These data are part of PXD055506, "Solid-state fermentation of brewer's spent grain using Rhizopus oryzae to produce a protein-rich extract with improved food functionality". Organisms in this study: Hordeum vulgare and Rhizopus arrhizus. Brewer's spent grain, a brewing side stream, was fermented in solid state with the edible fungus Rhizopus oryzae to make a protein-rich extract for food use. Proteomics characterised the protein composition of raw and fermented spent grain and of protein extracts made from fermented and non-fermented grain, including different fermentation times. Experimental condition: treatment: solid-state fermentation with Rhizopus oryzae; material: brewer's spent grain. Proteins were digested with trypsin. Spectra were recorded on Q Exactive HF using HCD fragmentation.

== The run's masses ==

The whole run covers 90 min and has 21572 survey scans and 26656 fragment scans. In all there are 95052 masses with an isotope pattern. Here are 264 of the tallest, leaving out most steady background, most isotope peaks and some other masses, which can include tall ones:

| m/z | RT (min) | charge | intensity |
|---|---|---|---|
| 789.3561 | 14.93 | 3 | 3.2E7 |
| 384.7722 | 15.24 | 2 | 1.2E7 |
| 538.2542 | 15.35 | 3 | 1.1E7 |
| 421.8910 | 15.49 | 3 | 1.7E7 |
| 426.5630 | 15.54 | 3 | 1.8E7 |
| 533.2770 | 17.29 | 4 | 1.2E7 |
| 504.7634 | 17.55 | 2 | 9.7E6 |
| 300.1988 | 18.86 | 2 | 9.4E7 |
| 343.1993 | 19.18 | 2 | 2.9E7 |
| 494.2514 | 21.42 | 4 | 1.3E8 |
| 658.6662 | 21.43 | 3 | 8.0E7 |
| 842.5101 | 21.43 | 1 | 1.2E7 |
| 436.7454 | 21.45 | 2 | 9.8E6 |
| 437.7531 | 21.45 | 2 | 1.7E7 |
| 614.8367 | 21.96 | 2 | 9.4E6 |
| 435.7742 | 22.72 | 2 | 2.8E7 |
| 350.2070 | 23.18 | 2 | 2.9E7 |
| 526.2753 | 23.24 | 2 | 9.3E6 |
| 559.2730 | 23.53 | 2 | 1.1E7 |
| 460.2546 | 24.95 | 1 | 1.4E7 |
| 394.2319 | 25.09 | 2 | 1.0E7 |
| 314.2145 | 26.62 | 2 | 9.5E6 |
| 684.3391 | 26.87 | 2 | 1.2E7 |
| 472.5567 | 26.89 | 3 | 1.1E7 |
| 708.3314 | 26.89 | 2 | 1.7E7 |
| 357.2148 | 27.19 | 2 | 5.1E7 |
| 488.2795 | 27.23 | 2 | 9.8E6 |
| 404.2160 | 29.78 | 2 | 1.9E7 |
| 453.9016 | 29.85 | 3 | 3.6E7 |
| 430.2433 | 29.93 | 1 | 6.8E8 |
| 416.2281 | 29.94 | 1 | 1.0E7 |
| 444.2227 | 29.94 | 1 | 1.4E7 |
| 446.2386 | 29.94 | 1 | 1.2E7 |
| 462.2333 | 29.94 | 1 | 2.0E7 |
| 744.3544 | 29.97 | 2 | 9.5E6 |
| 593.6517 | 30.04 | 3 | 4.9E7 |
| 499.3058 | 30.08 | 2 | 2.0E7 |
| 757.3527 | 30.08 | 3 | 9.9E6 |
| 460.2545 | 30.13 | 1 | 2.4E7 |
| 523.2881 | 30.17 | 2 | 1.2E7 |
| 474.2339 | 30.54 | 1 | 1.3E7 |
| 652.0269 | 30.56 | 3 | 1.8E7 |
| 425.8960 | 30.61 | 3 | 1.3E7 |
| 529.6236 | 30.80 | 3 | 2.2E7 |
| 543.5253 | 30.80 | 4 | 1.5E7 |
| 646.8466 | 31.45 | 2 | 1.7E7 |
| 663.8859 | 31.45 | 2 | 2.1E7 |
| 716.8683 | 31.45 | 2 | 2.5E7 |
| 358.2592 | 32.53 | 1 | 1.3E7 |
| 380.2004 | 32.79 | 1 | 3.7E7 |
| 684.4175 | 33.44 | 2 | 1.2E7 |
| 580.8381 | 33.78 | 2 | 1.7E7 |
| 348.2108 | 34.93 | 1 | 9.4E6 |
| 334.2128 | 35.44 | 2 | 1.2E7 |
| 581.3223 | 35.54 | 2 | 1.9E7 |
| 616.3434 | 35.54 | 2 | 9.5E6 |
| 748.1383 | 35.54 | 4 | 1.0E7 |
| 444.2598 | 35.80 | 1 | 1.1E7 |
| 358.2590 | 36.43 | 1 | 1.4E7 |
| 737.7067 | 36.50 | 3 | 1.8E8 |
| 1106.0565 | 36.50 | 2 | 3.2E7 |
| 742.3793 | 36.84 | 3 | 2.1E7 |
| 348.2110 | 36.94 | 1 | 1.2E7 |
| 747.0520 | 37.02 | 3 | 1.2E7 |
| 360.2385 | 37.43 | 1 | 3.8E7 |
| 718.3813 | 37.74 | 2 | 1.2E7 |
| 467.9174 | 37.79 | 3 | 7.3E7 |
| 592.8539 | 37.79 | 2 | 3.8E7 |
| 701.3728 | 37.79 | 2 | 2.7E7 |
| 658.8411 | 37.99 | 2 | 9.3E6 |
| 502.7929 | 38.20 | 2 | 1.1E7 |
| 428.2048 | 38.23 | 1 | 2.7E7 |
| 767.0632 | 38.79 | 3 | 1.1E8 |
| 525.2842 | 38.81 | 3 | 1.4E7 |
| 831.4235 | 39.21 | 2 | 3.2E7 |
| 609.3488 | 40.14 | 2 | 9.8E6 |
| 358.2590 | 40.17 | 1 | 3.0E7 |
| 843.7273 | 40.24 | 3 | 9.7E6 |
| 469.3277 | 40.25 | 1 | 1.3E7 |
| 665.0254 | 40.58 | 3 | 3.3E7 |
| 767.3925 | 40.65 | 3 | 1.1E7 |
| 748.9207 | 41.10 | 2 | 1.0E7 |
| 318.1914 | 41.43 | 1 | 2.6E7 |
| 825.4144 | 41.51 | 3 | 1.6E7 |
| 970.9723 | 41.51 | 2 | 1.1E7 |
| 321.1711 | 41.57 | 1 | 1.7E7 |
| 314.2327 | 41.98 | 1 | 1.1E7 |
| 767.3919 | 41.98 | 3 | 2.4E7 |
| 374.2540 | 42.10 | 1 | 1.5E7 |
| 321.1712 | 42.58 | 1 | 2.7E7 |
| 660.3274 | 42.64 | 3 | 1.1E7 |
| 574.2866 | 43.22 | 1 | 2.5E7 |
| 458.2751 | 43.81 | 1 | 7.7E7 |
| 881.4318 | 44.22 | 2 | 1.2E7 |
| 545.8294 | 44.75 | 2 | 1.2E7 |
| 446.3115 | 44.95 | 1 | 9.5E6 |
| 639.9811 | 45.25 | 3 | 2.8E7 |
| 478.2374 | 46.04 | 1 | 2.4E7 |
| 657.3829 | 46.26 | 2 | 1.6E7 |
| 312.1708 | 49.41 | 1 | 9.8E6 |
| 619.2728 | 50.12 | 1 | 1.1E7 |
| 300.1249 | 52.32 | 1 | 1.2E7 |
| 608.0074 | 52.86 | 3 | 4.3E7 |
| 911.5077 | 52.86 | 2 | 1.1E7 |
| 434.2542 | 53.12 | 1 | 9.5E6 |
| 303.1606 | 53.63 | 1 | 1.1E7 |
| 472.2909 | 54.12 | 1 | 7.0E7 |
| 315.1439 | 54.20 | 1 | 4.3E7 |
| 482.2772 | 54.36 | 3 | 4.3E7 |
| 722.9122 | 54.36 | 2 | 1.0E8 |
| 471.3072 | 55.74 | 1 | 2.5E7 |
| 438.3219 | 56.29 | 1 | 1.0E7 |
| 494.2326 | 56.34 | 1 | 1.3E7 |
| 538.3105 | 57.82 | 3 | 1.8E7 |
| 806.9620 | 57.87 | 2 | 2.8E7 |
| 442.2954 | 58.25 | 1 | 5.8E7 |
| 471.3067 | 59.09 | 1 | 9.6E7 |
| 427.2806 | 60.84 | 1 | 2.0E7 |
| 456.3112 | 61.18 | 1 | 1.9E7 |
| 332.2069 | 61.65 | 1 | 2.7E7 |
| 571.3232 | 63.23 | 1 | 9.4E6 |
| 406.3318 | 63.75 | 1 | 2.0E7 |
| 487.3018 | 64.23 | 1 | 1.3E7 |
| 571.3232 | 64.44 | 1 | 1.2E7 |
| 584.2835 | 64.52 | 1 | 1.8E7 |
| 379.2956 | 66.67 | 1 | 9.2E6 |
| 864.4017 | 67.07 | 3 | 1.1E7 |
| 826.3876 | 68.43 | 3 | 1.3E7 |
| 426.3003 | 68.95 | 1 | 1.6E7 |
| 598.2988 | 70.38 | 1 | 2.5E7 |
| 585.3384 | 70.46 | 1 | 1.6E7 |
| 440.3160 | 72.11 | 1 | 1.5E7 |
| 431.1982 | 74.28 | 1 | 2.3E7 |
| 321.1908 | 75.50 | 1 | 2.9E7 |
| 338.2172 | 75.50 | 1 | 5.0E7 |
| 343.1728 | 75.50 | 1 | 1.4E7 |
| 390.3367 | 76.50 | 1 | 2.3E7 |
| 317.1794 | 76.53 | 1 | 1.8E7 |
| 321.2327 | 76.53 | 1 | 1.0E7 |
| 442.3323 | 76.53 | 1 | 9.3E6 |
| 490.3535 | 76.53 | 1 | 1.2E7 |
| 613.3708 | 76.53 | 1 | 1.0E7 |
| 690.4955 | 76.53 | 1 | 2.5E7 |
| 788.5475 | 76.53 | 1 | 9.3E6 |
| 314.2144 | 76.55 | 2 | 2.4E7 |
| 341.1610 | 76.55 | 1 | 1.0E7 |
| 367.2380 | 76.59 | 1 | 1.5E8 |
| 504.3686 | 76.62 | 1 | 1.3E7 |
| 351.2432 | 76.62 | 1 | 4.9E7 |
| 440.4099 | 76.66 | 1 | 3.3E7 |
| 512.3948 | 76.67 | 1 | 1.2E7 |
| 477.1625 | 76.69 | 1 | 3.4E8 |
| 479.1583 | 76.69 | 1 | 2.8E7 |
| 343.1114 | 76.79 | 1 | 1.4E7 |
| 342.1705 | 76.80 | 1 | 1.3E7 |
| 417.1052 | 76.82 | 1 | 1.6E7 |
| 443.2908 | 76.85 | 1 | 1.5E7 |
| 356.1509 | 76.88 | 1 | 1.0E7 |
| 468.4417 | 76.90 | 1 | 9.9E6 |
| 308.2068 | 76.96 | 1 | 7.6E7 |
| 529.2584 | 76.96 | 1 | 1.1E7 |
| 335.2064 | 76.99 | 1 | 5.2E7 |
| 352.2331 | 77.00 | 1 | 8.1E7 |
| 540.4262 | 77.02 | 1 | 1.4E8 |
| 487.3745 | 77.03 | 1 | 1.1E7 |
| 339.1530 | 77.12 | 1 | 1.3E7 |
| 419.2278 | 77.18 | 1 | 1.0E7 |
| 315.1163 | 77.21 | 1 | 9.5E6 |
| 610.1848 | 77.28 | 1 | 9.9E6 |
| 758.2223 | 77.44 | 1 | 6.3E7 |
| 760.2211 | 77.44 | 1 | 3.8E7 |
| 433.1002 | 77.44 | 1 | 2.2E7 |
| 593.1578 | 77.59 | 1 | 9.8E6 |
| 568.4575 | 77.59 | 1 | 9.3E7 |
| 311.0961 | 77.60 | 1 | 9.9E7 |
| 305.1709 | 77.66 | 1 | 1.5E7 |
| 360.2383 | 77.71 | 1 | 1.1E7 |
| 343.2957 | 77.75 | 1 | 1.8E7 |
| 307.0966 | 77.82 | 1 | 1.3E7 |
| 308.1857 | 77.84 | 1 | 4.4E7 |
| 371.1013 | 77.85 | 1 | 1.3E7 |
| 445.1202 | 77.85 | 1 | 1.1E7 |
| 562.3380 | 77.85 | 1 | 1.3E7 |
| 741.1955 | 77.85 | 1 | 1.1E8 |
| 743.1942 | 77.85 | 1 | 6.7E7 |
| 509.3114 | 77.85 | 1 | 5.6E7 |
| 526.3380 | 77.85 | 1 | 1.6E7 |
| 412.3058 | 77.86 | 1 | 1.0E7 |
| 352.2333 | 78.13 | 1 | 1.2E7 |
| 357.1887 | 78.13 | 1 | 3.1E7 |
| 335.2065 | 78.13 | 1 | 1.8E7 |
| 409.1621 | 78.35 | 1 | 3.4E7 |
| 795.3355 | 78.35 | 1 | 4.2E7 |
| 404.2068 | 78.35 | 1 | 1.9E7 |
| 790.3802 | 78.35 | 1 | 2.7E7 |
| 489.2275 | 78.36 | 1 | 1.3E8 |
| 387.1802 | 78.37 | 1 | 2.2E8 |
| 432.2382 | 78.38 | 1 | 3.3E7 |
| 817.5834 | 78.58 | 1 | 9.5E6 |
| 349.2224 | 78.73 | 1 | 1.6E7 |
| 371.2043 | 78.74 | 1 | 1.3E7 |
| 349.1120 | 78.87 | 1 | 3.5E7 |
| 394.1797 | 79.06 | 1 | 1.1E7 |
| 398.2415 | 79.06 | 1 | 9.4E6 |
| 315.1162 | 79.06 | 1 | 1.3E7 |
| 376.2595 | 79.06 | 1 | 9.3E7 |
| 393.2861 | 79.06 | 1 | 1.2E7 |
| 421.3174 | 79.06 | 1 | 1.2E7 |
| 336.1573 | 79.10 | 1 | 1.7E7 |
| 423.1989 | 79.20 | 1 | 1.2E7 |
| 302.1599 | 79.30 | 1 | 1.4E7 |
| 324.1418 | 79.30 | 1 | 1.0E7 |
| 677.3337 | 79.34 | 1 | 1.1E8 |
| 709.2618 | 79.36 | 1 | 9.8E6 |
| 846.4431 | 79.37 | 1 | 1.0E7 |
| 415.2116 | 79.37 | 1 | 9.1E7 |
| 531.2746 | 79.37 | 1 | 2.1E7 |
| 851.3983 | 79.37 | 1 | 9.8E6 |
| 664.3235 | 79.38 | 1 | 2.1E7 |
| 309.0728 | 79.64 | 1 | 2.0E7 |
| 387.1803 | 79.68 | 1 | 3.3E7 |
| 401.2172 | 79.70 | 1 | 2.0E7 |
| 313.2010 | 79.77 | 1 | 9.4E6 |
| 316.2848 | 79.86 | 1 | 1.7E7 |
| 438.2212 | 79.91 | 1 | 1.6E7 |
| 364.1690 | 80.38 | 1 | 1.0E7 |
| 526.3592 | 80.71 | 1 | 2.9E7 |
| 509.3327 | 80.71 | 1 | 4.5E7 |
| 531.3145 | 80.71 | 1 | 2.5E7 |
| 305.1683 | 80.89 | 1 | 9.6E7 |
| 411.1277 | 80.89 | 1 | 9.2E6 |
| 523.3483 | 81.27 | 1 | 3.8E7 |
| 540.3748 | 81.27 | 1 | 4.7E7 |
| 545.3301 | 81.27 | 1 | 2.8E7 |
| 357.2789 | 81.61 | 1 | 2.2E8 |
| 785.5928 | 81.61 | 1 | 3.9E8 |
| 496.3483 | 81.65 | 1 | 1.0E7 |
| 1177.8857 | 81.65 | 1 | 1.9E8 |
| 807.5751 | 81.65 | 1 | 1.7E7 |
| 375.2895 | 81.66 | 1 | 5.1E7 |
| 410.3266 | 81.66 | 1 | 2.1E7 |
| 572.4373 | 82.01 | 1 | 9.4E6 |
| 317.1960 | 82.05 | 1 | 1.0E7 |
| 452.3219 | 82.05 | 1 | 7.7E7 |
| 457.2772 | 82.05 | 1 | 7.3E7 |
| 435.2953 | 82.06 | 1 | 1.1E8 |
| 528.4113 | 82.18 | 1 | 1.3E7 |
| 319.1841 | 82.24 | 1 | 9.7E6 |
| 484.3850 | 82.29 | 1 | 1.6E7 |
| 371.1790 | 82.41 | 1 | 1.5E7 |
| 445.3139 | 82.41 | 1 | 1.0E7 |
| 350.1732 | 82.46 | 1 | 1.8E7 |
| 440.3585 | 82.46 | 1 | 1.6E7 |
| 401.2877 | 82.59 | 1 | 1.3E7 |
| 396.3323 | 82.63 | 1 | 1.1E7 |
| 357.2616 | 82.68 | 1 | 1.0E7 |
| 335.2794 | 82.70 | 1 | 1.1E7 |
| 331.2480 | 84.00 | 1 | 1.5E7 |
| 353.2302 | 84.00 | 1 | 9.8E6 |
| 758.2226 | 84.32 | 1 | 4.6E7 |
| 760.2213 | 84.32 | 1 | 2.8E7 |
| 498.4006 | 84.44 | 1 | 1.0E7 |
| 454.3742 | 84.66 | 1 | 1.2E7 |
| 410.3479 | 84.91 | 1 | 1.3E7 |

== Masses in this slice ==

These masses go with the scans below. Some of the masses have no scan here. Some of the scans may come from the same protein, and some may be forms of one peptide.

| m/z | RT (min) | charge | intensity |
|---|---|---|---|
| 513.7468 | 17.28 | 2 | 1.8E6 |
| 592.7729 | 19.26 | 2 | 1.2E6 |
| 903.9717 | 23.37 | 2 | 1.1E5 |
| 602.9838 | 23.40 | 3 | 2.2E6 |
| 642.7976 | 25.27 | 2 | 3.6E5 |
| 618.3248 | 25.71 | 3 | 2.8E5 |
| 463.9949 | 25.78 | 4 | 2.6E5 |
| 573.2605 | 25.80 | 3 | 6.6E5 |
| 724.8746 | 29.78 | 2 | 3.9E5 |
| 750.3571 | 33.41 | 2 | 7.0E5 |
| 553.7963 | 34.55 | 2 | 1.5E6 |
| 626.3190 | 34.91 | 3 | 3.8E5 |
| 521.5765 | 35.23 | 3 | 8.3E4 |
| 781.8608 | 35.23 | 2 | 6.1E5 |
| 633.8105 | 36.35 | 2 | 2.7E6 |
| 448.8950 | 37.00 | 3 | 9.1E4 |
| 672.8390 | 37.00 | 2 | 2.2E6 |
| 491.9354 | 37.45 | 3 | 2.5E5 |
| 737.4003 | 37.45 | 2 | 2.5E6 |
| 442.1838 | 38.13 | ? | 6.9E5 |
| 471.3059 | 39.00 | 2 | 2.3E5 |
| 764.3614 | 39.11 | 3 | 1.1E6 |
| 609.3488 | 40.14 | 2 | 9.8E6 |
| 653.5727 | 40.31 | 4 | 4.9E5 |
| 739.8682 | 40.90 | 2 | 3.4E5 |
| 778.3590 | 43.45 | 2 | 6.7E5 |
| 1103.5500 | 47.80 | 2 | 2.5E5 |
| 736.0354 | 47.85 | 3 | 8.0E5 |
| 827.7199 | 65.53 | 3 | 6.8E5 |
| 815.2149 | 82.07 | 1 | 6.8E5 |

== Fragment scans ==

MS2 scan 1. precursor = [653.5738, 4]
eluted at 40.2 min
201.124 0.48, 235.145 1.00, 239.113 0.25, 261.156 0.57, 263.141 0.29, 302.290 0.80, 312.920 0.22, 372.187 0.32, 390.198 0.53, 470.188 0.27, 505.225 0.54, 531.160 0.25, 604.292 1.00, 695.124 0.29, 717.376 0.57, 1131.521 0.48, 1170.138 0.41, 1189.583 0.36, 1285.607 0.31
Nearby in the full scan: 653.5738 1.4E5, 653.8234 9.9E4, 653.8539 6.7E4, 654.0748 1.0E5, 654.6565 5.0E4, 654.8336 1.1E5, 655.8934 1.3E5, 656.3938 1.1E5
Labelled peaks: [(261.156, "y3+"), (390.198, "y4+"), (505.225, "y5+"), (604.292, "y6+"), (717.376, "y7+"), (1285.607, "y13+"), (263.141, "b2+"), (1189.583, "b10+"), (372.187, "y4-H2O+"), (235.145, "a2+"), (239.113, "internal TH"), (470.188, "internal PGGEE")]
Candidate sequences:
1. VYDITHFIAEHPGGEEVLVDEGGK | probable, 90%

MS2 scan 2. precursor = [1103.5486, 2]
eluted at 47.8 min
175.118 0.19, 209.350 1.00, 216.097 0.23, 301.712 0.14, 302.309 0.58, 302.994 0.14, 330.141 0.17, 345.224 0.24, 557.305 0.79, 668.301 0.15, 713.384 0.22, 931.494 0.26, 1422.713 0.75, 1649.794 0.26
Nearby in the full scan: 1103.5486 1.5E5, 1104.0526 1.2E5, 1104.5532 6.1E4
Labelled peaks: [(175.118, "y1+"), (345.224, "y3+"), (557.305, "y5+"), (713.384, "y7+"), (931.494, "y9+"), (1422.713, "y13+"), (216.097, "b2+"), (330.141, "b3+"), (1649.794, "b15+")]
Candidate sequences:
1. TNNVQNIFTNEFAGVPDVAR | probable, 90%

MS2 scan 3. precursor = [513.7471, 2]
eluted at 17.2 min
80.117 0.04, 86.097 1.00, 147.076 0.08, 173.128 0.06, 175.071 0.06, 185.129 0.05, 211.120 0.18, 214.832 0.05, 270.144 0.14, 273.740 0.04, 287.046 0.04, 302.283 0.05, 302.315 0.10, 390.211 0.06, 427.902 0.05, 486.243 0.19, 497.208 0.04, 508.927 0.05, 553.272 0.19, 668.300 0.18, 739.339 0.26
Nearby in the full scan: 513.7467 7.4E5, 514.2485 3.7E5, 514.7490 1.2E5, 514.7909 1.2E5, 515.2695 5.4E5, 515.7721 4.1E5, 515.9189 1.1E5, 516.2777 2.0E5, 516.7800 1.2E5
Labelled peaks: [(390.211, "y3+"), (553.272, "y4+"), (668.300, "y5+"), (739.339, "y6+"), (175.071, "b2+"), (270.144, "b3-H2O+"), (147.076, "a2+"), (185.129, "internal IA"), (86.097, "immonium L/I")]
Candidate sequences:
1. SSIADYSQR | confident, 99%

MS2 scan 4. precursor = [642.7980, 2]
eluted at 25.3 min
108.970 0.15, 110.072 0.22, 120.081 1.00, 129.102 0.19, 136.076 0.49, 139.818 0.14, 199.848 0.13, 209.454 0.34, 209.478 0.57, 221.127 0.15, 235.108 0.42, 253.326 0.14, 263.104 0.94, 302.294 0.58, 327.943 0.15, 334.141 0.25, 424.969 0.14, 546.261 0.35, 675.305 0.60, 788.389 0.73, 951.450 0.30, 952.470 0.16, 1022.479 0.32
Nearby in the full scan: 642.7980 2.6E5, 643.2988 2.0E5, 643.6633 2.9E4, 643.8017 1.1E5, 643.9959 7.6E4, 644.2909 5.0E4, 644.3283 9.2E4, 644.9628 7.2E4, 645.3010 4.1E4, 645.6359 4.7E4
Labelled peaks: [(546.261, "y4+"), (675.305, "y5+"), (788.389, "y6+"), (951.450, "y7+"), (1022.479, "y8+"), (263.104, "b2+"), (334.141, "b3+"), (235.108, "a2+"), (120.081, "immonium F"), (136.076, "immonium Y")]
Candidate sequences:
1. FDAYLEQENR | confident, 99%

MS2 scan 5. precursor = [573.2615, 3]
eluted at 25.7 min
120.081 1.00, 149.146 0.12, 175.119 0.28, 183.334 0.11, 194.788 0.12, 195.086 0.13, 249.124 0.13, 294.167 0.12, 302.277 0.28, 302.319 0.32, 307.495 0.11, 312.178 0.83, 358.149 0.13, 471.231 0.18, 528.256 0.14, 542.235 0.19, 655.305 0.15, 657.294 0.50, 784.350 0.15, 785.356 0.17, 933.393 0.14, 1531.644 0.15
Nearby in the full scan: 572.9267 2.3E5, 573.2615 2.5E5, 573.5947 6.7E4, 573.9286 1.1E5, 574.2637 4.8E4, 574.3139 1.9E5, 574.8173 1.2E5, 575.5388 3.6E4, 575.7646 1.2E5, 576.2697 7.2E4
Labelled peaks: [(175.119, "y1+"), (312.178, "y2+"), (542.235, "y4+"), (655.305, "y5+"), (784.350, "y6+"), (195.086, "b2+"), (358.149, "b3+"), (471.231, "b4+"), (528.256, "b5+"), (657.294, "b6+"), (933.393, "b8+"), (294.167, "y2-H2O+"), (120.081, "immonium F"), (785.356, "y6+ 13C")]
Candidate sequences:
1. HGYIGEFEEIDDHR as its M+1 isotope | confident, 99%

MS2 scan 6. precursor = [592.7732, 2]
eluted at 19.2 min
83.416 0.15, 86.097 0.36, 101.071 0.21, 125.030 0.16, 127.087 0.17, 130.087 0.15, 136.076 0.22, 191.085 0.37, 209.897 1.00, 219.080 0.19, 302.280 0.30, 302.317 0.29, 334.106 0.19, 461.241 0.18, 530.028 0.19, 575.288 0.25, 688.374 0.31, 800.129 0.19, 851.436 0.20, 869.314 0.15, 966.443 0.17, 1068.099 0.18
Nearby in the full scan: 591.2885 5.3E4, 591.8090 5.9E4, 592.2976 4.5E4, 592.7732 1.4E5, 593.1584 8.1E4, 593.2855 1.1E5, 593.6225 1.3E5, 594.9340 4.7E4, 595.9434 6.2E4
Labelled peaks: [(461.241, "y4+"), (575.288, "y5+"), (688.374, "y6+"), (851.436, "y7+"), (219.080, "b2+"), (334.106, "b3+"), (191.085, "a2+"), (86.097, "immonium L/I"), (136.076, "immonium Y")]
Candidate sequences:
1. M(+15.99)ADYLNATNR | confident, 99%

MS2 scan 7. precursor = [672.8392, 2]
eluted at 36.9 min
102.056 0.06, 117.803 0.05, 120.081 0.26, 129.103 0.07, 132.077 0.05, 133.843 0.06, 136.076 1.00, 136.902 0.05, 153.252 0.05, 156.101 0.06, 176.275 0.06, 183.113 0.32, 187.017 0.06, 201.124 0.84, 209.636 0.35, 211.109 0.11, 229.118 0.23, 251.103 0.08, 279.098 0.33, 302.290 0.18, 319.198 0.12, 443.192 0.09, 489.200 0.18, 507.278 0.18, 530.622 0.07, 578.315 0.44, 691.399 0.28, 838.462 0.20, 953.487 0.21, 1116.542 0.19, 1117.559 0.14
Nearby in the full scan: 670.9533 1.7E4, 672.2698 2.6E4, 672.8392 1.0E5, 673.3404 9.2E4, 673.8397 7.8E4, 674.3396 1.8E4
Labelled peaks: [(319.198, "y3+"), (507.278, "y5+"), (578.315, "y6+"), (691.399, "y7+"), (838.462, "y8+"), (953.487, "y9+"), (1116.542, "y10+"), (229.118, "b2+"), (129.103, "y1-H2O+"), (211.109, "b2-H2O+"), (489.200, "b4-H2O+"), (102.056, "a1+"), (201.124, "a2+"), (251.103, "internal YD-CO"), (279.098, "internal YD"), (120.081, "immonium F"), (136.076, "immonium Y")]
Candidate sequences:
1. EVYDFLATSTAK | confident, 99%

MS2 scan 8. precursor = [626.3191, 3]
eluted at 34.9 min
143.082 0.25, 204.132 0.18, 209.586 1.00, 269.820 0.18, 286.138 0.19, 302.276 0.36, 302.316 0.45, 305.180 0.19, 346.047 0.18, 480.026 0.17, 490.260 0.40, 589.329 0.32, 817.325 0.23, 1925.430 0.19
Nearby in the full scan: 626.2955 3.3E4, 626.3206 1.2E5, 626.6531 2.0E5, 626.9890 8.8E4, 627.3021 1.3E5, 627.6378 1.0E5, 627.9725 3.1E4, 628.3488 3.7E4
Labelled peaks: [(204.132, "y2+"), (305.180, "y3+"), (490.260, "y5+"), (589.329, "y6+"), (143.082, "b2+"), (286.138, "internal AVD")]
Candidate sequences:
1. AAVDAGFVDNSLQVGQTGK | probable, 90%

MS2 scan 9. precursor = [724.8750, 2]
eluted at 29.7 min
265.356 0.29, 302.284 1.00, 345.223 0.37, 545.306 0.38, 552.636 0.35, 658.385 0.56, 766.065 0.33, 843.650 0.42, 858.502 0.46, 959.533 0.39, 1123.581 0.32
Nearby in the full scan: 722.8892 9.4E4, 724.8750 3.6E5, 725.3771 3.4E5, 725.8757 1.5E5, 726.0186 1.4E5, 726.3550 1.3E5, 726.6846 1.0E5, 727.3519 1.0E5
Labelled peaks: [(345.223, "y3+"), (545.306, "y5+"), (658.385, "y6+"), (858.502, "y8+")]
Candidate sequences:
1. INDM(+15.99)TTVLAEGIR | probable, 90%

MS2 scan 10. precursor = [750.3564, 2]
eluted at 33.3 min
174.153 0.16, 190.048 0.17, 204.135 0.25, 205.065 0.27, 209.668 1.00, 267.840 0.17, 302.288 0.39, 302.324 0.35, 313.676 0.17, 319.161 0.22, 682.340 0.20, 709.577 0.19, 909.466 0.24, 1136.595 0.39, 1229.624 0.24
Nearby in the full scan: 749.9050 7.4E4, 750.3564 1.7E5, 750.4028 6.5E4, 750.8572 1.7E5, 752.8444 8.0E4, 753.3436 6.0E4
Labelled peaks: [(204.135, "y2+"), (319.161, "y3+"), (682.340, "y6+"), (909.466, "y8+"), (1136.595, "y11+")]
Candidate sequences:
1. SEM(+15.99)GGLVQSYLDGK | probable, 90%

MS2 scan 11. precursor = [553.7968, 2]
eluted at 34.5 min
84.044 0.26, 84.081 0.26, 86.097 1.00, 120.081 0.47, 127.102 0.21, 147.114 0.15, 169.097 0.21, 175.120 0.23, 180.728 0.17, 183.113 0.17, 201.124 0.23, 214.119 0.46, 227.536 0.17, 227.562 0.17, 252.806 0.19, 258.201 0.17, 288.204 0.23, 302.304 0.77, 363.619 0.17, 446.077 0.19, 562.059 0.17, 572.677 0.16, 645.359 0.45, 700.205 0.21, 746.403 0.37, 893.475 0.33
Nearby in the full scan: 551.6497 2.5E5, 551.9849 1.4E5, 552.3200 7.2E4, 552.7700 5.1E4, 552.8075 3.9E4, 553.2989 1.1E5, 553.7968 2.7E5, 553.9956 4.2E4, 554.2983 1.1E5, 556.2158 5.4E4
Labelled peaks: [(175.120, "y1+"), (288.204, "y2+"), (645.359, "y5+"), (746.403, "y6+"), (893.475, "y7+"), (214.119, "b2+"), (84.044, "immonium E-H2O"), (86.097, "immonium L/I"), (120.081, "immonium F")]
Candidate sequences:
1. VNFTIDELR | probable, 95%

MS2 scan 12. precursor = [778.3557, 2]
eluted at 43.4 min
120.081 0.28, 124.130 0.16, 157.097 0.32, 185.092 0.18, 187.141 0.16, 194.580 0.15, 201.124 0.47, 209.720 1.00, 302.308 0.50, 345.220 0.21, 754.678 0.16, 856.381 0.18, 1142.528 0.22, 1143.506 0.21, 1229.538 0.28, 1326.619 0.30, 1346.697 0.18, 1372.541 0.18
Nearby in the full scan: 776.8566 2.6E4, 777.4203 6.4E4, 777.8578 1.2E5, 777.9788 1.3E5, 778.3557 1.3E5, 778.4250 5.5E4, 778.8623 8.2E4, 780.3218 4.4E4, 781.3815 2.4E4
Labelled peaks: [(345.220, "y3+"), (1142.528, "y10+"), (1229.538, "y11+"), (1326.619, "y12+"), (201.124, "a2+"), (120.081, "immonium F")]
Candidate sequences:
1. DLPSGDDYAFELGR as its M+1 isotope | likely, 65%

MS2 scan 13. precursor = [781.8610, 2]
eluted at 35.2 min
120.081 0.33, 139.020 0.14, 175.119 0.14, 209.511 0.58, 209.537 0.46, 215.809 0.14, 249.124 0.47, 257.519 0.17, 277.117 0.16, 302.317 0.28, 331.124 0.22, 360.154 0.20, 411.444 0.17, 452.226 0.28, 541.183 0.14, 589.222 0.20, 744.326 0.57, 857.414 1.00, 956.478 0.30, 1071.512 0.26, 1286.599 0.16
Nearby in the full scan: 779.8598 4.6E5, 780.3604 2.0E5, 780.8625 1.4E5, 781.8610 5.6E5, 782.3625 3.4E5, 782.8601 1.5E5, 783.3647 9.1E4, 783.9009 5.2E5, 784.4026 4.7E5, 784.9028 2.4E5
Labelled peaks: [(175.119, "y1+"), (452.226, "y3+"), (744.326, "y5+"), (857.414, "y6+"), (956.478, "y7+"), (1071.512, "y8+"), (1286.599, "y10+"), (277.117, "b2+"), (360.154, "b3-H2O+"), (589.222, "b5-H2O+"), (249.124, "a2+"), (331.124, "internal TND"), (120.081, "immonium F")]
Candidate sequences:
1. EFTNDVLYENYR | confident, 99%

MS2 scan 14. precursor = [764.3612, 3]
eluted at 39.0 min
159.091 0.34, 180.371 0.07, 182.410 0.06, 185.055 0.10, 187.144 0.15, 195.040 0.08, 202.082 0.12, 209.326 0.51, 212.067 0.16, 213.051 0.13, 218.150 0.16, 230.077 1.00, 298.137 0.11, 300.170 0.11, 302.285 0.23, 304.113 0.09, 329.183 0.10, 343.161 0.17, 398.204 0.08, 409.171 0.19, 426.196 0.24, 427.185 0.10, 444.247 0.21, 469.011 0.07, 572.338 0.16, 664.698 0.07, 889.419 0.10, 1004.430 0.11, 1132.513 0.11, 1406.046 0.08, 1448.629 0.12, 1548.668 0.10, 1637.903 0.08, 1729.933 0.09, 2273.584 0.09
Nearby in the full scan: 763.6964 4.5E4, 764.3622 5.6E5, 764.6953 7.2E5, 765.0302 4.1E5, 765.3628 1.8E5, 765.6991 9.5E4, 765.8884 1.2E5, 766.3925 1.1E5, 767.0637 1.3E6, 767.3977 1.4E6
Labelled peaks: [(218.150, "y2+"), (444.247, "y4+"), (572.338, "y5+"), (889.419, "y8+"), (1132.513, "y10+"), (230.077, "b2+"), (343.161, "b3+"), (329.183, "y3-H2O+"), (212.067, "b2-H2O+"), (213.051, "b2-NH3+"), (426.196, "b4-H2O+"), (427.185, "b4-NH3+"), (202.082, "a2+"), (298.137, "internal PEA"), (300.170, "internal LW"), (304.113, "internal TSD"), (159.091, "immonium W")]
Candidate sequences:
1. DNLTLWTSDLQDDSDKPEAK | probable, 90%

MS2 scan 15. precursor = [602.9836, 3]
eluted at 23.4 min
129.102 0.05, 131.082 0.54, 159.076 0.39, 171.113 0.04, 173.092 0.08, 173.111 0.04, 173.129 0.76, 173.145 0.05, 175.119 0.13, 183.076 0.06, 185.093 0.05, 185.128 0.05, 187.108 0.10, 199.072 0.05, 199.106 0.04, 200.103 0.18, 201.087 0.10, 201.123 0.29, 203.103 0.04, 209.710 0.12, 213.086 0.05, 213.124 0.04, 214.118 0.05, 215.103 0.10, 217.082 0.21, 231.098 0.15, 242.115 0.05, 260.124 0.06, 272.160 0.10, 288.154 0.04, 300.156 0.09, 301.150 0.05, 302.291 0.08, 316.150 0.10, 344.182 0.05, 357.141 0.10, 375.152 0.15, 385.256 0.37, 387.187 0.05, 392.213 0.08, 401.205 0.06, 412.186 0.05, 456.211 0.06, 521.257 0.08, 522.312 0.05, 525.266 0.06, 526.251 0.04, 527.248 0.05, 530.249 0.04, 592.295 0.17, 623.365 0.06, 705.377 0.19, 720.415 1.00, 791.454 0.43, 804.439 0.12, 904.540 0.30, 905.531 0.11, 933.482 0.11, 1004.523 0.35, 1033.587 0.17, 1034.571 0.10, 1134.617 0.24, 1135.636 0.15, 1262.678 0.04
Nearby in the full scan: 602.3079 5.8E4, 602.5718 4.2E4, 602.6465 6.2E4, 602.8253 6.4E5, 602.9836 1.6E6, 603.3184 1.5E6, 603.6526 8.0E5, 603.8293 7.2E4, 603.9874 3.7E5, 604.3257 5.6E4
Labelled peaks: [(175.119, "y1+"), (385.256, "y3+"), (522.312, "y4+"), (623.365, "y5+"), (720.415, "y6+"), (791.454, "y7+"), (904.540, "y8+"), (1033.587, "y9+"), (1134.617, "y10+"), (1262.678, "y11+"), (159.076, "b2+"), (260.124, "b3+"), (375.152, "b4+"), (242.115, "b3-H2O+"), (357.141, "b4-H2O+"), (456.211, "b5-H2O+"), (527.248, "b6-H2O+"), (131.082, "a2+"), (171.113, "internal VA"), (173.092, "internal AT"), (185.128, "internal LA"), (187.108, "internal DV-CO"), (199.072, "internal TD-H2O"), (200.103, "internal AQ"), (203.103, "internal TE-CO"), (213.086, "internal TE-H2O"), (215.103, "internal DV"), (217.082, "internal TD"), (231.098, "internal TE"), (301.150, "internal AQT"), (316.150, "internal TDV"), (344.182, "internal TEL"), (387.187, "internal ATDV")]
Candidate sequences:
1. SATDVAQTELAPTHPIR | confident, 99%

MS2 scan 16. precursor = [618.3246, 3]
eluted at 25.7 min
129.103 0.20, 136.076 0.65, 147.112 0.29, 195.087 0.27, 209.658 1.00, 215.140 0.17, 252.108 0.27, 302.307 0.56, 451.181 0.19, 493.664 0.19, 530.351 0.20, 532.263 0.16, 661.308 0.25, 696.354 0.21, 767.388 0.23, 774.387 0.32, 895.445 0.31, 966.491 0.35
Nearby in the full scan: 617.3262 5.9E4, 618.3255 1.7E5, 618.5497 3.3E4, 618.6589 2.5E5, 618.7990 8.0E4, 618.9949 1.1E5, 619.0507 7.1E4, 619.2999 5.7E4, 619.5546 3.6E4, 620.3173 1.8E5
Labelled peaks: [(147.112, "y1+"), (696.354, "y6+"), (767.388, "y7+"), (895.445, "y9+"), (966.491, "y10+"), (195.087, "b2+"), (532.263, "b5+"), (661.308, "b6+"), (774.387, "b7+"), (129.103, "y1-H2O+"), (451.181, "internal ASYE"), (136.076, "immonium Y")]
Candidate sequences:
1. GHLSHELIAGAASYEAVK | confident, 99%

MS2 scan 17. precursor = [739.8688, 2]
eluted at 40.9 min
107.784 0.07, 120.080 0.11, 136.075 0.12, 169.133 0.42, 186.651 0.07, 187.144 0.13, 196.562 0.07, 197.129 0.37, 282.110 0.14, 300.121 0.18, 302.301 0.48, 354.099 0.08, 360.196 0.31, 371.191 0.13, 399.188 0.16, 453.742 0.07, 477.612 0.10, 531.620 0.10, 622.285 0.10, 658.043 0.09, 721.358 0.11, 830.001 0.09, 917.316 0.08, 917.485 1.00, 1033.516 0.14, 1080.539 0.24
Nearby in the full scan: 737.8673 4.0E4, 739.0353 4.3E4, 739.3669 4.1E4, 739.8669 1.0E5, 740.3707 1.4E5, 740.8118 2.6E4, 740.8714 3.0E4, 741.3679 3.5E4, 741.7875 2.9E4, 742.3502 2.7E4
Labelled peaks: [(360.196, "y3+"), (622.285, "y5+"), (721.358, "y6+"), (917.485, "y8+"), (1080.539, "y9+"), (300.121, "b3+"), (399.188, "b4+"), (282.110, "b3-H2O+"), (371.191, "a4+"), (169.133, "internal PV-CO"), (197.129, "internal PV"), (120.080, "immonium F"), (136.075, "immonium Y")]
Candidate sequences:
1. DSPVYPVVFDANR | confident, 99%

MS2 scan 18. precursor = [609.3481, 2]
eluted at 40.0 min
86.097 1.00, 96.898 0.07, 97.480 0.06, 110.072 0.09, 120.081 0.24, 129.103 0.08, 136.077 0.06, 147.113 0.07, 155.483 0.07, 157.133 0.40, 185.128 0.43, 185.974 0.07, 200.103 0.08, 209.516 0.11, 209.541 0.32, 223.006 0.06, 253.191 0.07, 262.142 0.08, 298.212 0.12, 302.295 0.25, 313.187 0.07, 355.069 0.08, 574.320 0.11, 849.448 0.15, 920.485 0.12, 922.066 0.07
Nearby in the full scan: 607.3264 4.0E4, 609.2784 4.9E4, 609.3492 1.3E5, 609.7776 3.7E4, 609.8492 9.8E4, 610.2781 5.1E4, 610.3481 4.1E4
Labelled peaks: [(147.113, "y1+"), (262.142, "y2+"), (574.320, "y6+"), (849.448, "y9+"), (920.485, "y10+"), (185.128, "b2+"), (298.212, "b3+"), (129.103, "y1-H2O+"), (157.133, "a2+"), (200.103, "internal AGA"), (313.187, "internal GAAL"), (86.097, "immonium L/I"), (120.081, "immonium F")]
Candidate sequences:
1. ALLAGFAGAALDK | confident, 99%

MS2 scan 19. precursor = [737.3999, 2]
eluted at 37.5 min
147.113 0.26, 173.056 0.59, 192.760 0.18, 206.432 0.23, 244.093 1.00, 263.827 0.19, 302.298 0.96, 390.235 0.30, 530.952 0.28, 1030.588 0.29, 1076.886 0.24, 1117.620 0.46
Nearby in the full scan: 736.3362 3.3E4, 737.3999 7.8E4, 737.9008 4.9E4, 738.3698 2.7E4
Labelled peaks: [(147.113, "y1+"), (390.235, "y4+"), (1030.588, "y11+"), (1117.620, "y12+"), (173.056, "b2+"), (244.093, "b3+")]
Candidate sequences:
1. DGAISGATLNALTAAK | probable, 90%

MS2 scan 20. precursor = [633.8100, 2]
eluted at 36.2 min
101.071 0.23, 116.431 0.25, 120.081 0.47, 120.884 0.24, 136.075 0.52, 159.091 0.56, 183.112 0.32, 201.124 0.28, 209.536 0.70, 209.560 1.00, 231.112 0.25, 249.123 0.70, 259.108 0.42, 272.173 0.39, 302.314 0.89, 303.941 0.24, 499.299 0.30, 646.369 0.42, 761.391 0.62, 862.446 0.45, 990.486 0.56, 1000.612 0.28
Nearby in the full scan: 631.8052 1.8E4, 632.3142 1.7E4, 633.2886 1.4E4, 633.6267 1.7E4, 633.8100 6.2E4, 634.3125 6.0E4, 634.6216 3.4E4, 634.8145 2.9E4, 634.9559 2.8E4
Labelled peaks: [(272.173, "y2+"), (499.299, "y4+"), (646.369, "y5+"), (761.391, "y6+"), (862.446, "y7+"), (990.486, "y9+"), (259.108, "b2-H2O+"), (249.123, "a2+"), (120.081, "immonium F")]
Candidate sequences:
1. EFGATDFINPR | confident, 99%

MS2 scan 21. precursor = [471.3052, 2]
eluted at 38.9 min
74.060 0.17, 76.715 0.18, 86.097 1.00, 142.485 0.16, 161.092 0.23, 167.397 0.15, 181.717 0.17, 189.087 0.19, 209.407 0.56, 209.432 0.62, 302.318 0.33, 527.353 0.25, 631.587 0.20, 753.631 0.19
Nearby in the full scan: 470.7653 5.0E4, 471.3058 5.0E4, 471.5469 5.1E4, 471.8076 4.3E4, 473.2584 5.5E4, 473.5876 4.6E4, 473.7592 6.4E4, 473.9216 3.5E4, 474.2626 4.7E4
Labelled peaks: [(527.353, "y5+"), (189.087, "b2+"), (74.060, "a1+"), (161.092, "a2+"), (86.097, "immonium L/I")]
Candidate sequences:
1. TSLLPGILK | probable, 85%

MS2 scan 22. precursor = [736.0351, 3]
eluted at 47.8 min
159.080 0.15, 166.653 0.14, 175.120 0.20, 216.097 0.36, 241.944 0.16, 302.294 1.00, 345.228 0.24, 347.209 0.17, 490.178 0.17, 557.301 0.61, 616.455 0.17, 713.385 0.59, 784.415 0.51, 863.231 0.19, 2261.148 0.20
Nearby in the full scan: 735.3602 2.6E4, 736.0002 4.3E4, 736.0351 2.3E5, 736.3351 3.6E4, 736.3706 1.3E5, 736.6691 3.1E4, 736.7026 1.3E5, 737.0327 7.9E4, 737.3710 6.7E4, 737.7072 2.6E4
Same neutral mass as scan 2, at another charge and at about the same time. Shared peaks include that scan's b2+, y1+, y3+, y5+ and y7+.
Labelled peaks: [(175.120, "y1+"), (345.228, "y3+"), (557.301, "y5+"), (713.385, "y7+"), (216.097, "b2+")]
Candidate sequences:
1. TNNVQNIFTNEFAGVPDVAR | probable, 90%

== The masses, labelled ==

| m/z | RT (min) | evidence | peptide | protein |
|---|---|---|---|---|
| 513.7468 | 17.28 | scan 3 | SSIADYSQR | Aconitate hydratase, mitochondrial (A0A9P6Y5N8) |
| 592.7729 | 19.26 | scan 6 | M(+15.99)ADYLNATNR | Aconitate hydratase, mitochondrial (A0A9P6Y5N8) |
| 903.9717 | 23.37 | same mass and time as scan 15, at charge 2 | SATDVAQTELAPTHPIR | 14-3-3 domain-containing protein (A0A9P7CEM4) |
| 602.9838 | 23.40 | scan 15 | SATDVAQTELAPTHPIR | 14-3-3 domain-containing protein (A0A9P7CEM4) |
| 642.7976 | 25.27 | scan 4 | FDAYLEQENR | Septin-type G domain-containing protein (A0A9P7C5F9) |
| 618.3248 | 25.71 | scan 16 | GHLSHELIAGAASYEAVK | CipC protein (A0A9P6XIU8) |
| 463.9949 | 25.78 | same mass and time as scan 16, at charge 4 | GHLSHELIAGAASYEAVK | CipC protein (A0A9P6XIU8) |
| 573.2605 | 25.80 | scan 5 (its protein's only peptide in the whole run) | HGYIGEFEEIDDHR as its M+1 isotope | 40S ribosomal protein S22 (A0A9P6YBG7) (rests on one peptide) |
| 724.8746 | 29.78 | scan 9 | INDM(+15.99)TTVLAEGIR | Glycine cleavage system P protein (A0A9P6XJN6) |
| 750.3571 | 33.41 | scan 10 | SEM(+15.99)GGLVQSYLDGK | S-(hydroxymethyl)glutathione dehydrogenase (A0A9P6Y684) |
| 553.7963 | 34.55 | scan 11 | VNFTIDELR | Uncharacterized protein (A0A9P6YAB9) |
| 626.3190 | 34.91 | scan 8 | AAVDAGFVDNSLQVGQTGK | Probable electron transfer flavoprotein subunit alpha (A0A9P6XEC3) |
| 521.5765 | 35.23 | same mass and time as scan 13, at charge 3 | EFTNDVLYENYR | Septin-type G domain-containing protein (A0A9P7C5F9) |
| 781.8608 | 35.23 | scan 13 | EFTNDVLYENYR | Septin-type G domain-containing protein (A0A9P7C5F9) |
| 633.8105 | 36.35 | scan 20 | EFGATDFINPR | S-(hydroxymethyl)glutathione dehydrogenase (A0A9P6Y684) |
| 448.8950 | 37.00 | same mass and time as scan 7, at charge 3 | EVYDFLATSTAK | Aconitate hydratase, mitochondrial (A0A9P6Y5N8) |
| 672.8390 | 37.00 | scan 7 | EVYDFLATSTAK | Aconitate hydratase, mitochondrial (A0A9P6Y5N8) |
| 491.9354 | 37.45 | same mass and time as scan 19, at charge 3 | DGAISGATLNALTAAK | Probable electron transfer flavoprotein subunit alpha (A0A9P6XEC3) |
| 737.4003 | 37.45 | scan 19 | DGAISGATLNALTAAK | Probable electron transfer flavoprotein subunit alpha (A0A9P6XEC3) |
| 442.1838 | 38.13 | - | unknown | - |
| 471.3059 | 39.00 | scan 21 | TSLLPGILK | phenylalanine--tRNA ligase (A0A9P6Y2I9) |
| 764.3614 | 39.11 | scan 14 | DNLTLWTSDLQDDSDKPEAK | 14-3-3 domain-containing protein (A0A9P7CEM4) |
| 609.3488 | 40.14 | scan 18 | ALLAGFAGAALDK | CipC protein (A0A9P6XIU8) |
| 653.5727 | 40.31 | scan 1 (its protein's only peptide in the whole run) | VYDITHFIAEHPGGEEVLVDEGGK | Cytochrome b5 heme-binding domain-containing protein (A0A9P6XC06) (rests on one peptide) |
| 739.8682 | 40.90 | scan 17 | DSPVYPVVFDANR | phenylalanine--tRNA ligase (A0A9P6Y2I9) |
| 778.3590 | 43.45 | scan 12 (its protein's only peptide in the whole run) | DLPSGDDYAFELGR as its M+1 isotope (uncertain) | Yeast cell wall synthesis Kre9/Knh1-like N-terminal domain-containing protein (A0A9P6YAH4), if the peptide is right (rests on one peptide) |
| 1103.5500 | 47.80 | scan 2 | TNNVQNIFTNEFAGVPDVAR | Aconitate hydratase, mitochondrial (A0A9P6Y5N8) |
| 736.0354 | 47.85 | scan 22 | TNNVQNIFTNEFAGVPDVAR | Aconitate hydratase, mitochondrial (A0A9P6Y5N8) |
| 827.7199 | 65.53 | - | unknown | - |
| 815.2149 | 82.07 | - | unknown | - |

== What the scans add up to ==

- Scans 2, 3, 6, 7 and 22: 4 peptides of Aconitate hydratase, mitochondrial (G6F51_008759, A0A9P6Y5N8). These scans cover residues 145-156, 299-317 and 625-644 of its 777 residues.
- Scans 4 and 13: 2 peptides of Septin-type G domain-containing protein (G6F51_010483, A0A9P7C5F9). These scans cover residues 130-139 and 294-305 of its 416 residues.
- Scans 8 and 19: 2 peptides of Probable electron transfer flavoprotein subunit alpha (G6F64_003471, A0A9P6XEC3). These scans cover residues 38-53 and 259-277 of its 341 residues.
- Scans 10 and 20: 2 peptides of S-(hydroxymethyl)glutathione dehydrogenase (G6F51_008626, A0A9P6Y684). These scans cover residues 236-246 and 329-342 of its 380 residues.
- Scans 14 and 15: 2 peptides of 14-3-3 domain-containing protein (G6F51_003187, A0A9P7CEM4). These scans cover residues 155-171 and 227-246 of its 254 residues.
- Scans 16 and 18: 2 peptides of CipC protein (G6F64_001226, A0A9P6XIU8). These scans cover residues 18-35 and 55-67 of its 98 residues.
- Scans 17 and 21: 2 peptides of phenylalanine--tRNA ligase (G6F51_010229, A0A9P6Y2I9). These scans cover residues 210-222 and 447-455 of its 598 residues.